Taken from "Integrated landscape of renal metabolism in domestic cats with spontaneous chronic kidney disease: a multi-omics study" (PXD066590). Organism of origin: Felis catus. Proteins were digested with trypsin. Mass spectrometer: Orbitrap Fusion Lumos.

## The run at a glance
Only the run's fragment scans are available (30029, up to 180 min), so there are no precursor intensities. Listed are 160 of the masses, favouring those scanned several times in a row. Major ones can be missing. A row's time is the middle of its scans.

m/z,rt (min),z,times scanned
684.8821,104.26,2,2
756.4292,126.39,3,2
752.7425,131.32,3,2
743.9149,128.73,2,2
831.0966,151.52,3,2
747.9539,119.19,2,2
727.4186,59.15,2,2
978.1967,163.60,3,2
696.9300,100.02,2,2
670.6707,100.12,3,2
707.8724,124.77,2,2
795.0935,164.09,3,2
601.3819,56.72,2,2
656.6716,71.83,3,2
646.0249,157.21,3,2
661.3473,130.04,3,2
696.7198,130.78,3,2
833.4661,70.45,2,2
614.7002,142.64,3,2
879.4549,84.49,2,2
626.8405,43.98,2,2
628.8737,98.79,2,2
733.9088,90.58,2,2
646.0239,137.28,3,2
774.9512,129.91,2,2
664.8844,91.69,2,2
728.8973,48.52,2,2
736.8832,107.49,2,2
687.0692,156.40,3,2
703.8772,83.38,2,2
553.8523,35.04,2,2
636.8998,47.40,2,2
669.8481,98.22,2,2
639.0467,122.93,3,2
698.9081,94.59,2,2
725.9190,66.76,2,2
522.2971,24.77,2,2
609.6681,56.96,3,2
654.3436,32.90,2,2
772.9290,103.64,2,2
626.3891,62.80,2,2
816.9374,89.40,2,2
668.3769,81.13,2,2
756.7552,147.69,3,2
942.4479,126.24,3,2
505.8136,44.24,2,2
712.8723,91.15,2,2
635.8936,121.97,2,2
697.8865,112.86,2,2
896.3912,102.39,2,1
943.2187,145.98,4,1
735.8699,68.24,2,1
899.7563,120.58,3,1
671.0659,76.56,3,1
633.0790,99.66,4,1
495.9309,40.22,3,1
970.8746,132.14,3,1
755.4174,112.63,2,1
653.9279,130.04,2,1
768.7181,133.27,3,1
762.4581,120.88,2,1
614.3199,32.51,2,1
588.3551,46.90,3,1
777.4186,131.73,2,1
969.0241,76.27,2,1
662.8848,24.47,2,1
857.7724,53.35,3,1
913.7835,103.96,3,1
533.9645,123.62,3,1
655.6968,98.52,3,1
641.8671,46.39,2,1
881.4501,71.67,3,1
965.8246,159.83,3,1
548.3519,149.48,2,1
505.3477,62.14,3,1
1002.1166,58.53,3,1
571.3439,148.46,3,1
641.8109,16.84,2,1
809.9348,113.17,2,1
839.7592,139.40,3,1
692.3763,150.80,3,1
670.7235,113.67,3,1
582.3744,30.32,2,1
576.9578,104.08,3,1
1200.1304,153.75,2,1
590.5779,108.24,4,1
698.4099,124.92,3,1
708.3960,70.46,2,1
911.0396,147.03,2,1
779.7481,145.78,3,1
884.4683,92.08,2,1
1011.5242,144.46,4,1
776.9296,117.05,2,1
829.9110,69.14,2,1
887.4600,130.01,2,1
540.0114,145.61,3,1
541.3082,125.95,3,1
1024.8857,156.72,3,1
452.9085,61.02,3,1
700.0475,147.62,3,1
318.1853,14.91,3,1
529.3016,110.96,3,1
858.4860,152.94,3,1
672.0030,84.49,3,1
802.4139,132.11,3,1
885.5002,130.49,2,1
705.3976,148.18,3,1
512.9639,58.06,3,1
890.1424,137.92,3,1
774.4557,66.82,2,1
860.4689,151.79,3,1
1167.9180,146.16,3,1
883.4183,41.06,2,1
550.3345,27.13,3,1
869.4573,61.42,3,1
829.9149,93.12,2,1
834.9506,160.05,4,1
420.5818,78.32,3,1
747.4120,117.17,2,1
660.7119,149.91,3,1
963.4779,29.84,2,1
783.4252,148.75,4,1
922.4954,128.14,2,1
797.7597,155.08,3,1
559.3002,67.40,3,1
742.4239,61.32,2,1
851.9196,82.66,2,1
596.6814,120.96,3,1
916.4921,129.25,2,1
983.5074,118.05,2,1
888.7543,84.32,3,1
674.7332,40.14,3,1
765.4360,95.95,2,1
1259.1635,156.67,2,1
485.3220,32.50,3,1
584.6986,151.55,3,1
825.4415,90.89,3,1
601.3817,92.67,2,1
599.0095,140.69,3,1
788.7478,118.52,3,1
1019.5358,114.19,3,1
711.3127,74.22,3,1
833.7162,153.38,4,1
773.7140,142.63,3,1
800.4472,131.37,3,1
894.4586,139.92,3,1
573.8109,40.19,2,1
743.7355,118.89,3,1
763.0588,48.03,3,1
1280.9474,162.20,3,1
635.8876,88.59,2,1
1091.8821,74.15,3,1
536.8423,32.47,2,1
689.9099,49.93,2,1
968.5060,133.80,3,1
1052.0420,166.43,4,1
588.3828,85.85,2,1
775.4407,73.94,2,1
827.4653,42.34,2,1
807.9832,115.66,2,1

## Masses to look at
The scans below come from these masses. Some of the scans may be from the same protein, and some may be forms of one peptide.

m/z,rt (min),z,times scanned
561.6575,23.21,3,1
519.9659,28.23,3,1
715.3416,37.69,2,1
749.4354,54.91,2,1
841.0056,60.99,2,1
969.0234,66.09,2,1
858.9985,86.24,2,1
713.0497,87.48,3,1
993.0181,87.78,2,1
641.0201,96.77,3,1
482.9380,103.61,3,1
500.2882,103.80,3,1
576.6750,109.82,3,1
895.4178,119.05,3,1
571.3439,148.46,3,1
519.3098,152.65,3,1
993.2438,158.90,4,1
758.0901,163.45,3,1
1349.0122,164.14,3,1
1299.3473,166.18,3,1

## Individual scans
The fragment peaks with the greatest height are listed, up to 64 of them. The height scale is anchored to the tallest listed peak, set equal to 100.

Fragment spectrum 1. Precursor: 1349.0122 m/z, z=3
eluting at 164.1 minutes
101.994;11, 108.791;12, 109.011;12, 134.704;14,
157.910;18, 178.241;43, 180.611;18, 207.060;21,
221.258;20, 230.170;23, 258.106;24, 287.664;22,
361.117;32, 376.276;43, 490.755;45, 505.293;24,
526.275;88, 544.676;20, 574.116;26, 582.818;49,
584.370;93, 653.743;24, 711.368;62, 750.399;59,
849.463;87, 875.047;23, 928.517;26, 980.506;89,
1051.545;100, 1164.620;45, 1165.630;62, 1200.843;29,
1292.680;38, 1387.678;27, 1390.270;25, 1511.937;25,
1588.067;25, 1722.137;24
Peptide call: [TMT6plex]-FQSSAVMALQEAC[Carbamidomethyl]EAYLVGLFEDTNLC[Carbamidomethyl]AIHAK[TMT6plex] (0.90)
Source protein: Core Histone H2A/H2B/H3 domain-containing protein (A0ABI7YTW4)
Annotated peaks: 230.170 = tag ion, 258.106 = int(QE), 361.117 = int(EAC[Carbamidomethyl]), 376.276 = y1, 505.293 = b2, 584.370 = y3, 750.399 = b5, 849.463 = b6, 928.517 = y6, 980.506 = b7, 1051.545 = b8, 1164.620 = b9, 1165.630 = b9 isotope, 1292.680 = b10

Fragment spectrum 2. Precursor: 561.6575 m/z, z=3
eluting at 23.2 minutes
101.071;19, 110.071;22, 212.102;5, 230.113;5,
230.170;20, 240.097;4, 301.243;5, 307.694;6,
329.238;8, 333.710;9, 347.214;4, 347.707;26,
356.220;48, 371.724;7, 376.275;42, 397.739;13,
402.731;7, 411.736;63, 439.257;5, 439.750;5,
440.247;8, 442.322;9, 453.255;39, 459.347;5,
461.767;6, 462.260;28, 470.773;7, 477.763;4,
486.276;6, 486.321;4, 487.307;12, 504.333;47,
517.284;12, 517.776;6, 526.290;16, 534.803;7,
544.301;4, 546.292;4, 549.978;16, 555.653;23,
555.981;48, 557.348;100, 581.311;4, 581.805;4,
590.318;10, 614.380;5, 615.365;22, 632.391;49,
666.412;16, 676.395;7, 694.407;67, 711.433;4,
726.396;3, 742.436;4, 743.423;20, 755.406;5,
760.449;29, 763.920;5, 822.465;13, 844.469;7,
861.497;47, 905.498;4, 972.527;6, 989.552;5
Peptide call: [TMT6plex]-VLDHQTQQQK[TMT6plex] (0.99)
Source protein: Acyl-coenzyme A oxidase (ACOX2, A0ABI7YSE2)
Annotated peaks: 101.071 = imm(Q), 110.071 = imm(H), 212.102 = int(QT-H2O), 230.113 = int(QT), 230.170 = tag ion, 301.243 = a1, 329.238 = b1, 347.707 = b4++, 376.275 = y1, 402.731 = b5-H2O++, 411.736 = b5++, 442.322 = b2, 453.255 = b6-H2O++, 462.260 = b6++, 486.276 = y6-H2O++, 486.321 = y2-H2O, 487.307 = y2-NH3, 504.333 = y2, 517.284 = b7-H2O++, 517.776 = b7-NH3++, 526.290 = b7++, 555.653 = p-H2O+++, 555.981 = p-NH3+++, 557.348 = b3, 581.311 = b8-H2O++, 581.805 = b8-NH3++, 590.318 = b8++, 614.380 = y3-H2O, 615.365 = y3-NH3, 632.391 = y3, 666.412 = a4, 676.395 = b4-H2O, 694.407 = b4, 742.436 = y4-H2O, 743.423 = y4-NH3, 760.449 = y4, 822.465 = b5, 844.469 = y5-NH3, 861.497 = y5, 905.498 = b6-H2O, 972.527 = y6-NH3, 989.552 = y6

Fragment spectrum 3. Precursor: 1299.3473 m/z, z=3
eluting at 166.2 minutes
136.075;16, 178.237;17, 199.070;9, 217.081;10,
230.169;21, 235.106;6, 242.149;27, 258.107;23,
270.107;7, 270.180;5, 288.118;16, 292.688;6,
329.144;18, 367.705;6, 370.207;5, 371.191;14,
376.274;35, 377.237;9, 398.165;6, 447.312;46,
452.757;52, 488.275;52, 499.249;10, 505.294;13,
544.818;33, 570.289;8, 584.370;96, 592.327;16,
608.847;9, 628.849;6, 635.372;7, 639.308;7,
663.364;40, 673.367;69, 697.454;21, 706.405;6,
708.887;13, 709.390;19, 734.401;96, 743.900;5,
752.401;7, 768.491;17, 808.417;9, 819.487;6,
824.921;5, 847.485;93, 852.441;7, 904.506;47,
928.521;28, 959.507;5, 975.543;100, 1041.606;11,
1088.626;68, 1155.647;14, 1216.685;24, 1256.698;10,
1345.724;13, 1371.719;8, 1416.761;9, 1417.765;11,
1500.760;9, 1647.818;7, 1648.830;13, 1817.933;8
Peptide call: [TMT6plex]-FQSAAIGALQEASEAYLVGLFEDTNLC[Carbamidomethyl]AIHAK[TMT6plex] (0.99)
Source protein: a variant or close relative of Core Histone H2A/H2B/H3 domain-containing protein (A0ABI7YTW4)
Annotated peaks: 136.075 = imm(Y), 199.070 = int(SE-H2O), 217.081 = int(SE), 230.169 = tag ion, 235.106 = int(AY), 242.149 = int(LQ), 258.107 = int(QE), 270.107 = int(EAS-H2O), 270.180 = int(LVG), 288.118 = int(EAS), 292.688 = y3++, 329.144 = int(QEA), 370.207 = int(GALQ), 371.191 = int(LQE), 376.274 = y1, 377.237 = b1, 447.312 = y2, 505.294 = b2, 584.370 = y3, 592.327 = b3, 628.849 = y9++, 635.372 = a4, 663.364 = b4, 697.454 = y4, 706.405 = a5, 734.401 = b5, 768.491 = y5, 819.487 = a6, 847.485 = b6, 904.506 = b7, 928.521 = y6, 975.543 = b8, 1041.606 = y7, 1088.626 = b9, 1155.647 = y8, 1216.685 = b10, 1256.698 = y9, 1345.724 = b11, 1371.719 = y10, 1416.761 = b12, 1417.765 = b12 isotope, 1500.760 = y11, 1647.818 = y12, 1648.830 = y12 isotope, 1817.933 = y14

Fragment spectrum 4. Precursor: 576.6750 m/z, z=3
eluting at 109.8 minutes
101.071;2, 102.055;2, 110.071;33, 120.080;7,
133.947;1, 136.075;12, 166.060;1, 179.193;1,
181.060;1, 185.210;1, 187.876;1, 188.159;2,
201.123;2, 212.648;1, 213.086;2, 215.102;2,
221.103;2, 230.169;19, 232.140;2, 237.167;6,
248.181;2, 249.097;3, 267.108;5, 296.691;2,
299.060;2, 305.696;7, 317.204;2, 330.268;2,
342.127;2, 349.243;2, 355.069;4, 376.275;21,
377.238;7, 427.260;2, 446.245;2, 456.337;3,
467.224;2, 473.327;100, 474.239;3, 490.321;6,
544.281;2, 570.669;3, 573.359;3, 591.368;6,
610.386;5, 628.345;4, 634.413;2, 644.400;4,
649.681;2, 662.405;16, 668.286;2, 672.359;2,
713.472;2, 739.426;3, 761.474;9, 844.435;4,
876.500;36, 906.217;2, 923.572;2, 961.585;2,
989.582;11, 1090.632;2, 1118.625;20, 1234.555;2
Peptide call: [TMT6plex]-FLTAVN[Deamidated]LEHPK[TMT6plex] (0.99)
Source protein: DSBA-like thioredoxin domain-containing protein (GSTK1, A0ABI7Y9V5)
Annotated peaks: 102.055 = imm(E), 110.071 = imm(H), 120.080 = imm(F), 215.102 = int(VN[Deamidated]), 230.169 = tag ion, 237.167 = y2++, 249.097 = int(EH-H2O), 267.108 = int(EH), 305.696 = y3++, 349.243 = a1, 376.275 = y1, 377.238 = b1, 473.327 = y2, 490.321 = b2, 570.669 = p-H2O+++, 573.359 = b3-H2O, 591.368 = b3, 610.386 = y3, 628.345 = b9++, 634.413 = a4, 644.400 = b4-H2O, 662.405 = b4, 739.426 = y4, 761.474 = b5, 876.500 = b6, 961.585 = a7, 989.582 = b7, 1090.632 = a8, 1118.625 = b8

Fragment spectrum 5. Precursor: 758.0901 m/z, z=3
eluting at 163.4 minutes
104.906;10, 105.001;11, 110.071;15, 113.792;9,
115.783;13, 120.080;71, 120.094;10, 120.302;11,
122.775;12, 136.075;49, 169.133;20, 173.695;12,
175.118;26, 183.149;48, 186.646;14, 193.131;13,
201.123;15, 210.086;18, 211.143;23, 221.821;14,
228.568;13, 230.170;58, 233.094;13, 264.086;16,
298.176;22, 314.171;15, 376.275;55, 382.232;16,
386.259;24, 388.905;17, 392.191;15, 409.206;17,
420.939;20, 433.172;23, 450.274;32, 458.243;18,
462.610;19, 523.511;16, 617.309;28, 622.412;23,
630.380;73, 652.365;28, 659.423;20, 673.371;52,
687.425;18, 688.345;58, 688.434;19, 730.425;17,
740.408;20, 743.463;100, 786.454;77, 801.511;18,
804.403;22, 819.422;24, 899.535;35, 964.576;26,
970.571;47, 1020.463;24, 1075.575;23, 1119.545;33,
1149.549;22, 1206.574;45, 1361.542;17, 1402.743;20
Peptide call: [TMT6plex]-GVPFLPLLGGC[Carbamidomethyl]IDDTILSR (0.90)
Source protein: Large ribosomal subunit protein uL10m (MRPL10, A0ABI8AJM4)
Annotated peaks: 120.080 = imm(F), 175.118 = y1, 230.170 = tag ion, 386.259 = b2, 458.243 = y8-NH3++, 630.380 = b4, 743.463 = b5, 819.422 = y7, 1149.549 = y10, 1206.574 = y11

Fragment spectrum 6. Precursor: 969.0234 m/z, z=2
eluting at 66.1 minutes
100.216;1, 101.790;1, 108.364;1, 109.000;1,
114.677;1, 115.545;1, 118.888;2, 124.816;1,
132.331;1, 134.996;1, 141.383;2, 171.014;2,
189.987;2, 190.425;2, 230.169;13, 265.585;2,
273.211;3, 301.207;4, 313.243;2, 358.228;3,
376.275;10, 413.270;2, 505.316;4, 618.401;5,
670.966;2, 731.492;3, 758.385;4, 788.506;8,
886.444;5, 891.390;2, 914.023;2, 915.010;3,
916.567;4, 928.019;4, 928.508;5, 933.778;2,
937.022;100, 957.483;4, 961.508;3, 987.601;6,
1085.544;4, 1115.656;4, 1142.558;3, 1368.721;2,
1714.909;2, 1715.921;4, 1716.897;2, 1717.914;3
Peptide call: [TMT6plex]-AGM[Oxidation]STEQAQGLLEK[TMT6plex] (0.99)
Source protein: DSBA-like thioredoxin domain-containing protein (GSTK1, A0ABI7Y9V5)
Annotated peaks: 230.169 = tag ion, 273.211 = a1, 301.207 = b1, 358.228 = b2, 376.275 = y1, 505.316 = y2, 618.401 = y3, 758.385 = b6-CH4SO, 788.506 = y5, 886.444 = b7-CH4SO, 916.567 = y6, 937.022 = p-CH4SO++, 957.483 = b8-CH4SO, 987.601 = y7, 1085.544 = b9-CH4SO, 1115.656 = y8, 1142.558 = b10-CH4SO, 1368.721 = b12-CH4SO

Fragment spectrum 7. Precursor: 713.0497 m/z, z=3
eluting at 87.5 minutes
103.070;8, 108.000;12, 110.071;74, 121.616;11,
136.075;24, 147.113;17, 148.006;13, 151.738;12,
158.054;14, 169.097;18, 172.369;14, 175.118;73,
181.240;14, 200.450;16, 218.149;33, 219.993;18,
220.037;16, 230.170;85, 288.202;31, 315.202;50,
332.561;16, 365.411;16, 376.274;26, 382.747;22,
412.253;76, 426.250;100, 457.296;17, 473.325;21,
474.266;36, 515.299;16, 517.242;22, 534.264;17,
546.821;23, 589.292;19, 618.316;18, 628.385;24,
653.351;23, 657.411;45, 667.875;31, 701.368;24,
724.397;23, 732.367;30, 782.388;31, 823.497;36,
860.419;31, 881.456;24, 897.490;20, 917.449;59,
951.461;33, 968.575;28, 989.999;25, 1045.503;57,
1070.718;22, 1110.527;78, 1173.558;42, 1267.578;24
Peptide call: [TMT6plex]-TNVLGHLQQGGAPTPFDR (0.99)
Source protein: ATP-dependent 6-phosphofructokinase (PFKL, A0ABI7XWV2)
Annotated peaks: 110.071 = imm(H), 175.118 = y1, 230.170 = tag ion, 426.250 = b6++, 517.242 = y4-NH3, 534.264 = y4, 546.821 = b8++, 657.411 = b4, 667.875 = b11++, 732.367 = y6, 860.419 = y8, 917.449 = y9, 1045.503 = y10, 1173.558 = y11

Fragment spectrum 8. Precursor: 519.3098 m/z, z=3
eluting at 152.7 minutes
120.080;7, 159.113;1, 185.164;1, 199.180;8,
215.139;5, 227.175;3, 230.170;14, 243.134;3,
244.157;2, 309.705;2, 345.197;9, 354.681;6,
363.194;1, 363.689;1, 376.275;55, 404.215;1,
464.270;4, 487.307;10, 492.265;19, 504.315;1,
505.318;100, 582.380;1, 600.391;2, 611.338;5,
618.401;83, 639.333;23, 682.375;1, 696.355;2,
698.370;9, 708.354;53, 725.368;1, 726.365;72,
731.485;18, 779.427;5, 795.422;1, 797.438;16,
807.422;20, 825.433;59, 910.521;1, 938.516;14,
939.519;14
Peptide call: [TMT6plex]-DFFSVILEK[TMT6plex] (0.99)
Source protein: DSBA-like thioredoxin domain-containing protein (GSTK1, A0ABI7Y9V5)
Annotated peaks: 120.080 = imm(F), 199.180 = int(IL-CO), 215.139 = int(LE-CO), 227.175 = int(IL), 230.170 = tag ion, 243.134 = int(LE), 244.157 = y2-H2O++, 309.705 = y3++, 345.197 = b1, 376.275 = y1, 464.270 = a2, 487.307 = y2-H2O, 492.265 = b2, 505.318 = y2, 600.391 = y3-H2O, 611.338 = a3, 618.401 = y3, 639.333 = b3, 698.370 = a4, 708.354 = b4-H2O, 726.365 = b4, 731.485 = y4, 797.438 = a5, 807.422 = b5-H2O, 825.433 = b5, 910.521 = a6, 938.516 = b6, 939.519 = b6 isotope

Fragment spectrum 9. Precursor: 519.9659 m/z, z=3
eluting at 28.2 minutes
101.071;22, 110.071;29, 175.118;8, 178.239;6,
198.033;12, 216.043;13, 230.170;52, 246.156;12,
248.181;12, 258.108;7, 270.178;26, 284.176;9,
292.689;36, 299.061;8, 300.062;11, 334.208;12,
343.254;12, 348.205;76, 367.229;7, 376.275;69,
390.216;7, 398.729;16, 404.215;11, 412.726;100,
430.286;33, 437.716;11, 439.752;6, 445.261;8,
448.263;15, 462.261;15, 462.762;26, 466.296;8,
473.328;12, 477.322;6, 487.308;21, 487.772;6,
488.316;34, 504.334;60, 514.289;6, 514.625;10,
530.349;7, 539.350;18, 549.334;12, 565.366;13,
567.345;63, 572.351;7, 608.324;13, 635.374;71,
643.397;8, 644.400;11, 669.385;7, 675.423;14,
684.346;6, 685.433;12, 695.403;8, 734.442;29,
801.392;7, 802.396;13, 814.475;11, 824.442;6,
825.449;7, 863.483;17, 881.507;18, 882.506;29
Peptide call: [TMT6plex]-LSHQEVMQK[TMT6plex] (0.99)
Source protein: DUF155 domain-containing protein (RMND1, A0ABI7Y338)
Annotated peaks: 101.071 = imm(Q), 110.071 = imm(H), 230.170 = tag ion, 258.108 = int(QE), 284.176 = b3++, 343.254 = b1, 348.205 = b4++, 376.275 = y1, 404.215 = b5-NH3++, 412.726 = b5++, 430.286 = b2, 462.261 = b6++, 487.308 = y2-NH3, 504.334 = y2, 514.289 = p-NH3+++, 514.625 = p-NH3+++ isotope, 539.350 = a3, 549.334 = b3-H2O, 567.345 = b3, 608.324 = y8++, 635.374 = y3, 695.403 = b4, 734.442 = y4, 824.442 = b5, 863.483 = y5

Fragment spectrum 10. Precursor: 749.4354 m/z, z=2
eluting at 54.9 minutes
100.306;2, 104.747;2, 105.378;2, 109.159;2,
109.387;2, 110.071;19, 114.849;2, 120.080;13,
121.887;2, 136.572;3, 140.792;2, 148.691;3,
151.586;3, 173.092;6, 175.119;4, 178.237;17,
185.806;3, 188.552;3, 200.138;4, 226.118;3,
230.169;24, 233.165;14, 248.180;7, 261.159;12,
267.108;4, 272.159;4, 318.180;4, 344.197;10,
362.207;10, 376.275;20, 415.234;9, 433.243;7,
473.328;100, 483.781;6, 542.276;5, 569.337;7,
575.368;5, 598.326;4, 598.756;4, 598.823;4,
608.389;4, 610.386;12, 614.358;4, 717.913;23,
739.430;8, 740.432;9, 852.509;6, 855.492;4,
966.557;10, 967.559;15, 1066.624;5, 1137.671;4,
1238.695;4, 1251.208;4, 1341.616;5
Against scan 4, this peptide measures about 230.15 Da lighter. The peaks in common include scan 4's y1, y2, y3 and y4.
Peptide call: FLTAVNLEHPK[TMT6plex] (0.99)
Source protein: DSBA-like thioredoxin domain-containing protein (GSTK1, A0ABI7Y9V5)
Annotated peaks: 110.071 = imm(H), 120.080 = imm(F), 173.092 = int(TA), 230.169 = tag ion, 233.165 = a2, 261.159 = b2, 267.108 = int(EH), 272.159 = int(TAV), 344.197 = b3-H2O, 362.207 = b3, 376.275 = y1, 415.234 = b4-H2O, 433.243 = b4, 473.328 = y2, 483.781 = y6++, 610.386 = y3, 739.430 = y4, 740.432 = p-H2O++, 852.509 = y5, 966.557 = y6

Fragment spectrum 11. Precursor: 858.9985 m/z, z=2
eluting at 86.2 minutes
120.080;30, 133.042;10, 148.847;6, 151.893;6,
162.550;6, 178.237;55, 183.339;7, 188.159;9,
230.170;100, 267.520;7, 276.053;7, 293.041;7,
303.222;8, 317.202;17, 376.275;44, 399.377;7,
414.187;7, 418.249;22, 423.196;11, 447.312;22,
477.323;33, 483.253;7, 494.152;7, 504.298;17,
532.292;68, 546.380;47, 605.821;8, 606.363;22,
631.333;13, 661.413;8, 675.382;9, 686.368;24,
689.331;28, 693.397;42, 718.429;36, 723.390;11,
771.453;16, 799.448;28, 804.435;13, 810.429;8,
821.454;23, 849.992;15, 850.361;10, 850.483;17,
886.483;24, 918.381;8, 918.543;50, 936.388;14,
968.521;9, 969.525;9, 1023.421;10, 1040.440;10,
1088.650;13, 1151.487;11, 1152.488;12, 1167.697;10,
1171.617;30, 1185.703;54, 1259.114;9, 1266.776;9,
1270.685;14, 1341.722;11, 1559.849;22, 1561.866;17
Peptide call: [TMT6plex]-STNPGISIGDVAK[TMT6plex] (0.99)
Source protein: HMG box domain-containing protein (HMGB3, A0ABI7VTJ9)
Annotated peaks: 230.170 = tag ion, 317.202 = b1, 376.275 = y1, 418.249 = b2, 447.312 = y2, 504.298 = a3, 532.292 = b3, 546.380 = y3, 661.413 = y4, 686.368 = b5, 718.429 = y5, 771.453 = a6, 799.448 = b6, 849.992 = p-H2O++, 850.483 = p-NH3++, 886.483 = b7, 918.543 = y7, 1088.650 = y9, 1167.697 = y10-H2O, 1171.617 = b10, 1185.703 = y10, 1270.685 = b11, 1341.722 = b12
Likely also present: [TMT6plex]-TENDC[Carbamidomethyl]SSQFC[Carbamidomethyl]M[Oxidation]FQSETK[TMT6plex], 3+, precursor 858.38. Ions: 477.323 = y2, 606.363 = y3, 689.331 = b4, 693.397 = y4, 821.454 = y5, 936.388 = b6, 968.521 = y6, 1023.421 = b7, 1151.487 = b8

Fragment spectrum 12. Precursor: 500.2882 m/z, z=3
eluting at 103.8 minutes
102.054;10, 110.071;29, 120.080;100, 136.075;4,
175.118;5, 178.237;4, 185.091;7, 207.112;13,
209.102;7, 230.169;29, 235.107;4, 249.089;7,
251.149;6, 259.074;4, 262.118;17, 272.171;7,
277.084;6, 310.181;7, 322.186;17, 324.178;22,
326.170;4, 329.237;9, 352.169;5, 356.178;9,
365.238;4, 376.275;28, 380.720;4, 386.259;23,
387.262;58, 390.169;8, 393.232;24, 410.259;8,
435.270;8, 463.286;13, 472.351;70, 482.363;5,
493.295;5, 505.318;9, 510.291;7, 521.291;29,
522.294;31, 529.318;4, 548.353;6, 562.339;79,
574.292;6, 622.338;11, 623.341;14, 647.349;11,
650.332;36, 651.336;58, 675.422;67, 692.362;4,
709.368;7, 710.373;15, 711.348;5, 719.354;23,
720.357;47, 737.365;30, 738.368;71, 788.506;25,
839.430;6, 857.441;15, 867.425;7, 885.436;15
Peptide call: M[Oxidation]ELLAHLLGEK[TMT6plex] (0.99)
Source protein: a variant or close relative of DSBA-like thioredoxin domain-containing protein (GSTK1, A0ABI7Y9V5)
Annotated peaks: 102.054 = imm(E), 110.071 = imm(H), 230.169 = tag ion, 249.089 = a2, 259.074 = b2-H2O, 277.084 = b2, 322.186 = int(LAH), 326.170 = b3-CH4SO, 356.178 = b6++, 376.275 = y1, 390.169 = b3, 435.270 = int(LLAH), 463.286 = y6++, 505.318 = y2, 510.291 = b5-CH4SO, 562.339 = y3, 574.292 = b5, 647.349 = b6-CH4SO, 675.422 = y4, 711.348 = b6, 788.506 = y5

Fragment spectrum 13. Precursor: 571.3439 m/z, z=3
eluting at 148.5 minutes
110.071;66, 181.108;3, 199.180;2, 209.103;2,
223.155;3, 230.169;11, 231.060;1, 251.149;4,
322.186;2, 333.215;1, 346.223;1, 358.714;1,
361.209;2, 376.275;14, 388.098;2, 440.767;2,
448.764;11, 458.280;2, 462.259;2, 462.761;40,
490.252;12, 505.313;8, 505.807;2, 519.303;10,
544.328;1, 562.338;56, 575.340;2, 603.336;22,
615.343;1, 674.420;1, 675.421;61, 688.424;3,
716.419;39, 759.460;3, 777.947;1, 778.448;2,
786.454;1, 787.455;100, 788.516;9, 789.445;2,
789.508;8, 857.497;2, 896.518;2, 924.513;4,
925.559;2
Against scan 12, the neutral mass is about 213.17 Da heavier. Recurring here: scan 12's y1, y2, y3 and y4. Shifted by that mass, divided by the ion's charge: that scan's b2 to 490.252, b3 to 603.336, b5 to 787.455, b6 to 924.513, b6++ to 462.761.
Peptide call: [TMT6plex]-MELLAHLLGEK[TMT6plex] (0.99)
Source protein: a variant or close relative of DSBA-like thioredoxin domain-containing protein (GSTK1, A0ABI7Y9V5)
Annotated peaks: 110.071 = imm(H), 181.108 = int(AH-CO), 209.103 = int(AH), 223.155 = int(HL-CO), 230.169 = tag ion, 251.149 = int(HL), 322.186 = int(LAH), 333.215 = a1, 361.209 = b1, 376.275 = y1, 462.259 = a2, 462.761 = b6++, 490.252 = b2, 505.313 = y2, 519.303 = b7++, 544.328 = y3-H2O, 562.338 = y3, 575.340 = a3, 603.336 = b3, 675.421 = y4, 688.424 = a4, 716.419 = b4, 759.460 = a5, 787.455 = b5, 896.518 = a6, 924.513 = b6, 925.559 = y6

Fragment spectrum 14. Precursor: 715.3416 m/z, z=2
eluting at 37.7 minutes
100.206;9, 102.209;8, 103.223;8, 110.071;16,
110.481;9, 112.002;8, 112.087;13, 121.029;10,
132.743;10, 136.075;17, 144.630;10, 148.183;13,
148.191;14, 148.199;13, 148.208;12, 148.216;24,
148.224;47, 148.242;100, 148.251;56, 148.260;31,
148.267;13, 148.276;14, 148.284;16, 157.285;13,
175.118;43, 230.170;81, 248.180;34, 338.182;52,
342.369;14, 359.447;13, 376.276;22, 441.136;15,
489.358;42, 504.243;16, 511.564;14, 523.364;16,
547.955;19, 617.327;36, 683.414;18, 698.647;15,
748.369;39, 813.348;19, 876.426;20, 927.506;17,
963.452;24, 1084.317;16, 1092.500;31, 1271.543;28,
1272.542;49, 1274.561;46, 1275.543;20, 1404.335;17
Peptide call: [TMT6plex]-C[Carbamidomethyl]NLMQSEYR (0.99)
Source protein: t-SNARE coiled-coil homology domain-containing protein (STX4, A0ABI7XRM1)
Annotated peaks: 112.087 = imm(R-NH3), 136.075 = imm(Y), 175.118 = y1, 230.170 = tag ion, 338.182 = y2, 504.243 = b2, 617.327 = b3, 748.369 = b4, 813.348 = y6, 876.426 = b5, 963.452 = b6, 1092.500 = b7

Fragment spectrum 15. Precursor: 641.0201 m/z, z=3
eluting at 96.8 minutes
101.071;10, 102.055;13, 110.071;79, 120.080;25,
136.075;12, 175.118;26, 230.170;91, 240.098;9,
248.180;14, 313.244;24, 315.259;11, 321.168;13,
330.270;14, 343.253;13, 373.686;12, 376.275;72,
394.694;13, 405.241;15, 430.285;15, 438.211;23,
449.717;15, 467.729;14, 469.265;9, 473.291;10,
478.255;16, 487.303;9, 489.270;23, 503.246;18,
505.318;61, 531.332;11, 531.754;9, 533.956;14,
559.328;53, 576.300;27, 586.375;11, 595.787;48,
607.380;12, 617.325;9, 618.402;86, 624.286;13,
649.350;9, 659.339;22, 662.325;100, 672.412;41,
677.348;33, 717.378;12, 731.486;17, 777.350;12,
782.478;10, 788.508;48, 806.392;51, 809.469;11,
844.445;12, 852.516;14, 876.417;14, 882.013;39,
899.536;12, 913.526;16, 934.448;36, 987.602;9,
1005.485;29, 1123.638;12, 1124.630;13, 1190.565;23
Relative to scan 6, this peptide measures about 15.99 Da lighter. Shared peaks include scan 6's y1, y2, y3, y5 and y7.
Peptide call: [TMT6plex]-AGMSTEQAQGLLEK[TMT6plex] (0.99)
Source protein: DSBA-like thioredoxin domain-containing protein (GSTK1, A0ABI7Y9V5)
Annotated peaks: 101.071 = imm(Q), 102.055 = imm(E), 230.170 = tag ion, 376.275 = y1, 487.303 = y2-H2O, 489.270 = b3, 505.318 = y2, 576.300 = b4, 618.402 = y3, 649.350 = a5, 659.339 = b5-H2O, 677.348 = b5, 731.486 = y4, 788.508 = y5, 806.392 = b6, 899.536 = y6-NH3, 934.448 = b7, 987.602 = y7, 1005.485 = b8, 1190.565 = b10

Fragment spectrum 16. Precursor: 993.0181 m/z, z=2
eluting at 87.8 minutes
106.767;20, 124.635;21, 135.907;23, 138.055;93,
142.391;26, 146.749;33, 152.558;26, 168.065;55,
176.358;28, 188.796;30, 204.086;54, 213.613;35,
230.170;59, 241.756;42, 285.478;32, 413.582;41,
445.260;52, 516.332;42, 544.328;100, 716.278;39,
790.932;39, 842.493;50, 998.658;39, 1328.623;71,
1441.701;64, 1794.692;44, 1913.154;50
Peptide call: [TMT6plex]-GSAVLGQYQAYSEQVR (0.90)
Source protein: Hexose-6-phosphate dehydrogenase/glucose 1-dehydrogenase (H6PD, A0ABI8AH70)
Annotated peaks: 230.170 = tag ion, 445.260 = b3, 516.332 = a4, 544.328 = b4, 842.493 = b7, 1328.623 = y11, 1441.701 = y12

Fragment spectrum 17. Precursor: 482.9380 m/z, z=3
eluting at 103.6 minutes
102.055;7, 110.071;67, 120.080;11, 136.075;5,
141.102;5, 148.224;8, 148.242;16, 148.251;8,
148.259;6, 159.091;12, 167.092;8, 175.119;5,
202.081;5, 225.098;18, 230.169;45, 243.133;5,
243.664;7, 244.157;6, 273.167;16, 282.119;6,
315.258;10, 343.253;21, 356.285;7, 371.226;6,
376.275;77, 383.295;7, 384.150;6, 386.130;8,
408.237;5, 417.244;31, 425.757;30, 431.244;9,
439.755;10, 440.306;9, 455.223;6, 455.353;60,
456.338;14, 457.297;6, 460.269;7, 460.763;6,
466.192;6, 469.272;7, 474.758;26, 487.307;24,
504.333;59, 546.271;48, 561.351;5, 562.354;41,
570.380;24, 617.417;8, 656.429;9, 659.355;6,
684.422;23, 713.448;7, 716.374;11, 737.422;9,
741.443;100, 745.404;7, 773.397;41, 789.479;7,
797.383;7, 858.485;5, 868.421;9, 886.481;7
Peptide call: no reliable match

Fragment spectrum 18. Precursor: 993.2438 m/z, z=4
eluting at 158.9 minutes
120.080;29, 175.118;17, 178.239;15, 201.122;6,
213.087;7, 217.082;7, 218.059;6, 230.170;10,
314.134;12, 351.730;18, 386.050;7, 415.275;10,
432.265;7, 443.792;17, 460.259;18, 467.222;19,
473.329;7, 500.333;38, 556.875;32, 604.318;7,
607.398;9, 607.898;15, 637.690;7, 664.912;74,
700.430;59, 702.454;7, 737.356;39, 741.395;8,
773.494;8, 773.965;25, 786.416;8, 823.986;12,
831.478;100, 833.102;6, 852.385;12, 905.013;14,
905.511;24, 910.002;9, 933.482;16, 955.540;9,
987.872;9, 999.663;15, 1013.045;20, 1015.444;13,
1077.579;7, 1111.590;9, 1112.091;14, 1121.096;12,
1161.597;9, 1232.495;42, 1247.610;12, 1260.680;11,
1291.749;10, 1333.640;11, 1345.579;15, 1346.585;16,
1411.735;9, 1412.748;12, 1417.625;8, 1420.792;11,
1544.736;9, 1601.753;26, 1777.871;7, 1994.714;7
Peptide call: [TMT6plex]-K[TMT6plex]DAILLTDAFDFTDQSLNSALGC[Carbamidomethyl]YDGNVYER (0.99)
Source protein: Acyl-coenzyme A oxidase (ACOX2, A0ABI7YSE2)
Annotated peaks: 120.080 = imm(F), 175.118 = y1, 201.122 = int(SL), 217.082 = int(TD), 218.059 = int(GC[Carbamidomethyl]), 230.170 = tag ion, 351.730 = b2++, 443.792 = b4++, 467.222 = y3, 500.333 = b5++, 556.875 = b6++, 607.398 = b7++, 664.912 = b8++, 700.430 = b9++, 702.454 = b2, 737.356 = y6, 773.494 = b3, 773.965 = b10++, 831.478 = b11++, 852.385 = y7, 905.013 = b12++, 905.511 = b12++ isotope, 955.540 = b13++, 999.663 = b5, 1013.045 = b14++, 1015.444 = y8, 1111.590 = b16-H2O++, 1112.091 = b16-NH3++, 1232.495 = y10, 1345.579 = y11, 1346.585 = y11 isotope

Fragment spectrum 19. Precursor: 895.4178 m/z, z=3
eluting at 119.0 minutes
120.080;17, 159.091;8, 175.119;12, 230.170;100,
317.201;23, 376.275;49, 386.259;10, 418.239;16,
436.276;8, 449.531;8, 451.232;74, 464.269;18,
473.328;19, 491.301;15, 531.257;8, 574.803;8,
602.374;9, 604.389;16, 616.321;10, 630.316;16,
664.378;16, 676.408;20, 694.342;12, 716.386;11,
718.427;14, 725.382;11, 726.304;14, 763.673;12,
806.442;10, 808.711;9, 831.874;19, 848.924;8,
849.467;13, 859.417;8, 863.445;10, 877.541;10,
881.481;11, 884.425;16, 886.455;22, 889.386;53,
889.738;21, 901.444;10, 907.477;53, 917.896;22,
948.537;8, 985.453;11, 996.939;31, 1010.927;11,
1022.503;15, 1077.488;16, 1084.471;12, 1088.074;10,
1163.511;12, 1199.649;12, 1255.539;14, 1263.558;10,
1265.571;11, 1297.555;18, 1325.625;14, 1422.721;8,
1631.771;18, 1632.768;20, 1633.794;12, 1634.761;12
Peptide call: [TMT6plex]-EGDRVDVMQQC[Carbamidomethyl]DDGWFVGVSR (0.99)
Source protein: Sorbin and SH3 domain containing 3 (SORBS3, A0ABI8A3M1)
Annotated peaks: 120.080 = imm(F), 159.091 = imm(W), 175.119 = y1, 230.170 = tag ion, 418.239 = y4, 451.232 = b6++, 531.257 = b3, 630.316 = b9++, 664.378 = y6, 694.342 = b10++, 831.874 = b12++, 884.425 = b6-NH3, 889.386 = b13++, 889.738 = p-NH3+++, 901.444 = b6, 907.477 = y8, 917.896 = b14++, 1010.927 = b15++, 1022.503 = y9, 1077.488 = y18++, 1084.471 = b16++, 1163.511 = y20++, 1297.555 = y11

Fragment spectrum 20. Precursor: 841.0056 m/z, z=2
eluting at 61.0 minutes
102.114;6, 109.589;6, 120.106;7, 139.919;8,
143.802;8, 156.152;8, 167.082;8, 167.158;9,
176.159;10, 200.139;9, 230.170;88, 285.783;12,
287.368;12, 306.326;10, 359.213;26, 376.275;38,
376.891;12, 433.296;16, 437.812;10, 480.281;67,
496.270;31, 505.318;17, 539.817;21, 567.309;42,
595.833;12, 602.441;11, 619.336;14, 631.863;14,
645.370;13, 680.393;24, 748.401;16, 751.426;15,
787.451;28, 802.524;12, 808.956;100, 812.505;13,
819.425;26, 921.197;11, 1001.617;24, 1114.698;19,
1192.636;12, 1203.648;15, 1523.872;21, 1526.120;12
Peptide call: [TMT6plex]-EHALAQAELLK[TMT6plex] (0.99)
Source protein: Secretory carrier-associated membrane protein (SCAMP1, A0ABI7Y9M7)
Annotated peaks: 230.170 = tag ion, 359.213 = b1, 376.275 = y1, 496.270 = b2, 567.309 = b3, 602.441 = y3, 680.393 = b4, 751.426 = b5, 802.524 = y5, 1001.617 = y7, 1114.698 = y8, 1192.636 = b9

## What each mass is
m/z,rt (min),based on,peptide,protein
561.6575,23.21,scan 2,[TMT6plex]-VLDHQTQQQK[TMT6plex],ACOX2
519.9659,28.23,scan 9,[TMT6plex]-LSHQEVMQK[TMT6plex],RMND1
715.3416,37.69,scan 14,[TMT6plex]-C[Carbamidomethyl]NLMQSEYR,STX4
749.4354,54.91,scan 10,FLTAVNLEHPK[TMT6plex],GSTK1
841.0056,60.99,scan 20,[TMT6plex]-EHALAQAELLK[TMT6plex],SCAMP1
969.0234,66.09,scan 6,[TMT6plex]-AGM[Oxidation]STEQAQGLLEK[TMT6plex],GSTK1
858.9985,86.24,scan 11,[TMT6plex]-STNPGISIGDVAK[TMT6plex],HMGB3
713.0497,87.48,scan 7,[TMT6plex]-TNVLGHLQQGGAPTPFDR,PFKL
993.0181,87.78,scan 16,[TMT6plex]-GSAVLGQYQAYSEQVR,H6PD
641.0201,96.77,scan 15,[TMT6plex]-AGMSTEQAQGLLEK[TMT6plex],GSTK1
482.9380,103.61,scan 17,unassigned,-
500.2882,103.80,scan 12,M[Oxidation]ELLAHLLGEK[TMT6plex],a variant or close relative of GSTK1
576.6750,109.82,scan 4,[TMT6plex]-FLTAVN[Deamidated]LEHPK[TMT6plex],GSTK1
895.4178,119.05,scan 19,[TMT6plex]-EGDRVDVMQQC[Carbamidomethyl]DDGWFVGVSR,SORBS3
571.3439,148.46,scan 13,[TMT6plex]-MELLAHLLGEK[TMT6plex],a variant or close relative of GSTK1
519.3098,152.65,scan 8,[TMT6plex]-DFFSVILEK[TMT6plex],GSTK1
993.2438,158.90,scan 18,[TMT6plex]-K[TMT6plex]DAILLTDAFDFTDQSLNSALGC[Carbamidomethyl]YDGNVYER,ACOX2
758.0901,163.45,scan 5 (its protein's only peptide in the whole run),[TMT6plex]-GVPFLPLLGGC[Carbamidomethyl]IDDTILSR,MRPL10 (rests on one peptide)
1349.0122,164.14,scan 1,[TMT6plex]-FQSSAVMALQEAC[Carbamidomethyl]EAYLVGLFEDTNLC[Carbamidomethyl]AIHAK[TMT6plex],Core Histone H2A/H2B/H3 domain-containing protein (A0ABI7YTW4)
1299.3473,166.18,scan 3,[TMT6plex]-FQSAAIGALQEASEAYLVGLFEDTNLC[Carbamidomethyl]AIHAK[TMT6plex],a variant or close relative of Core Histone H2A/H2B/H3 domain-containing protein (A0ABI7YTW4)

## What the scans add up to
- Scans 1 and 3: 2 peptides of Core Histone H2A/H2B/H3 domain-containing protein (A0ABI7YTW4) or of its close relatives.
- Scans 2 and 18: 2 peptides of Acyl-coenzyme A oxidase (ACOX2, A0ABI7YSE2). These scans cover residues 337-346 and 618-648 of its 681 residues.
- Scans 4, 6, 8, 10, 12, 13 and 15: 4 peptides of DSBA-like thioredoxin domain-containing protein (GSTK1, A0ABI7Y9V5) or of its close relatives.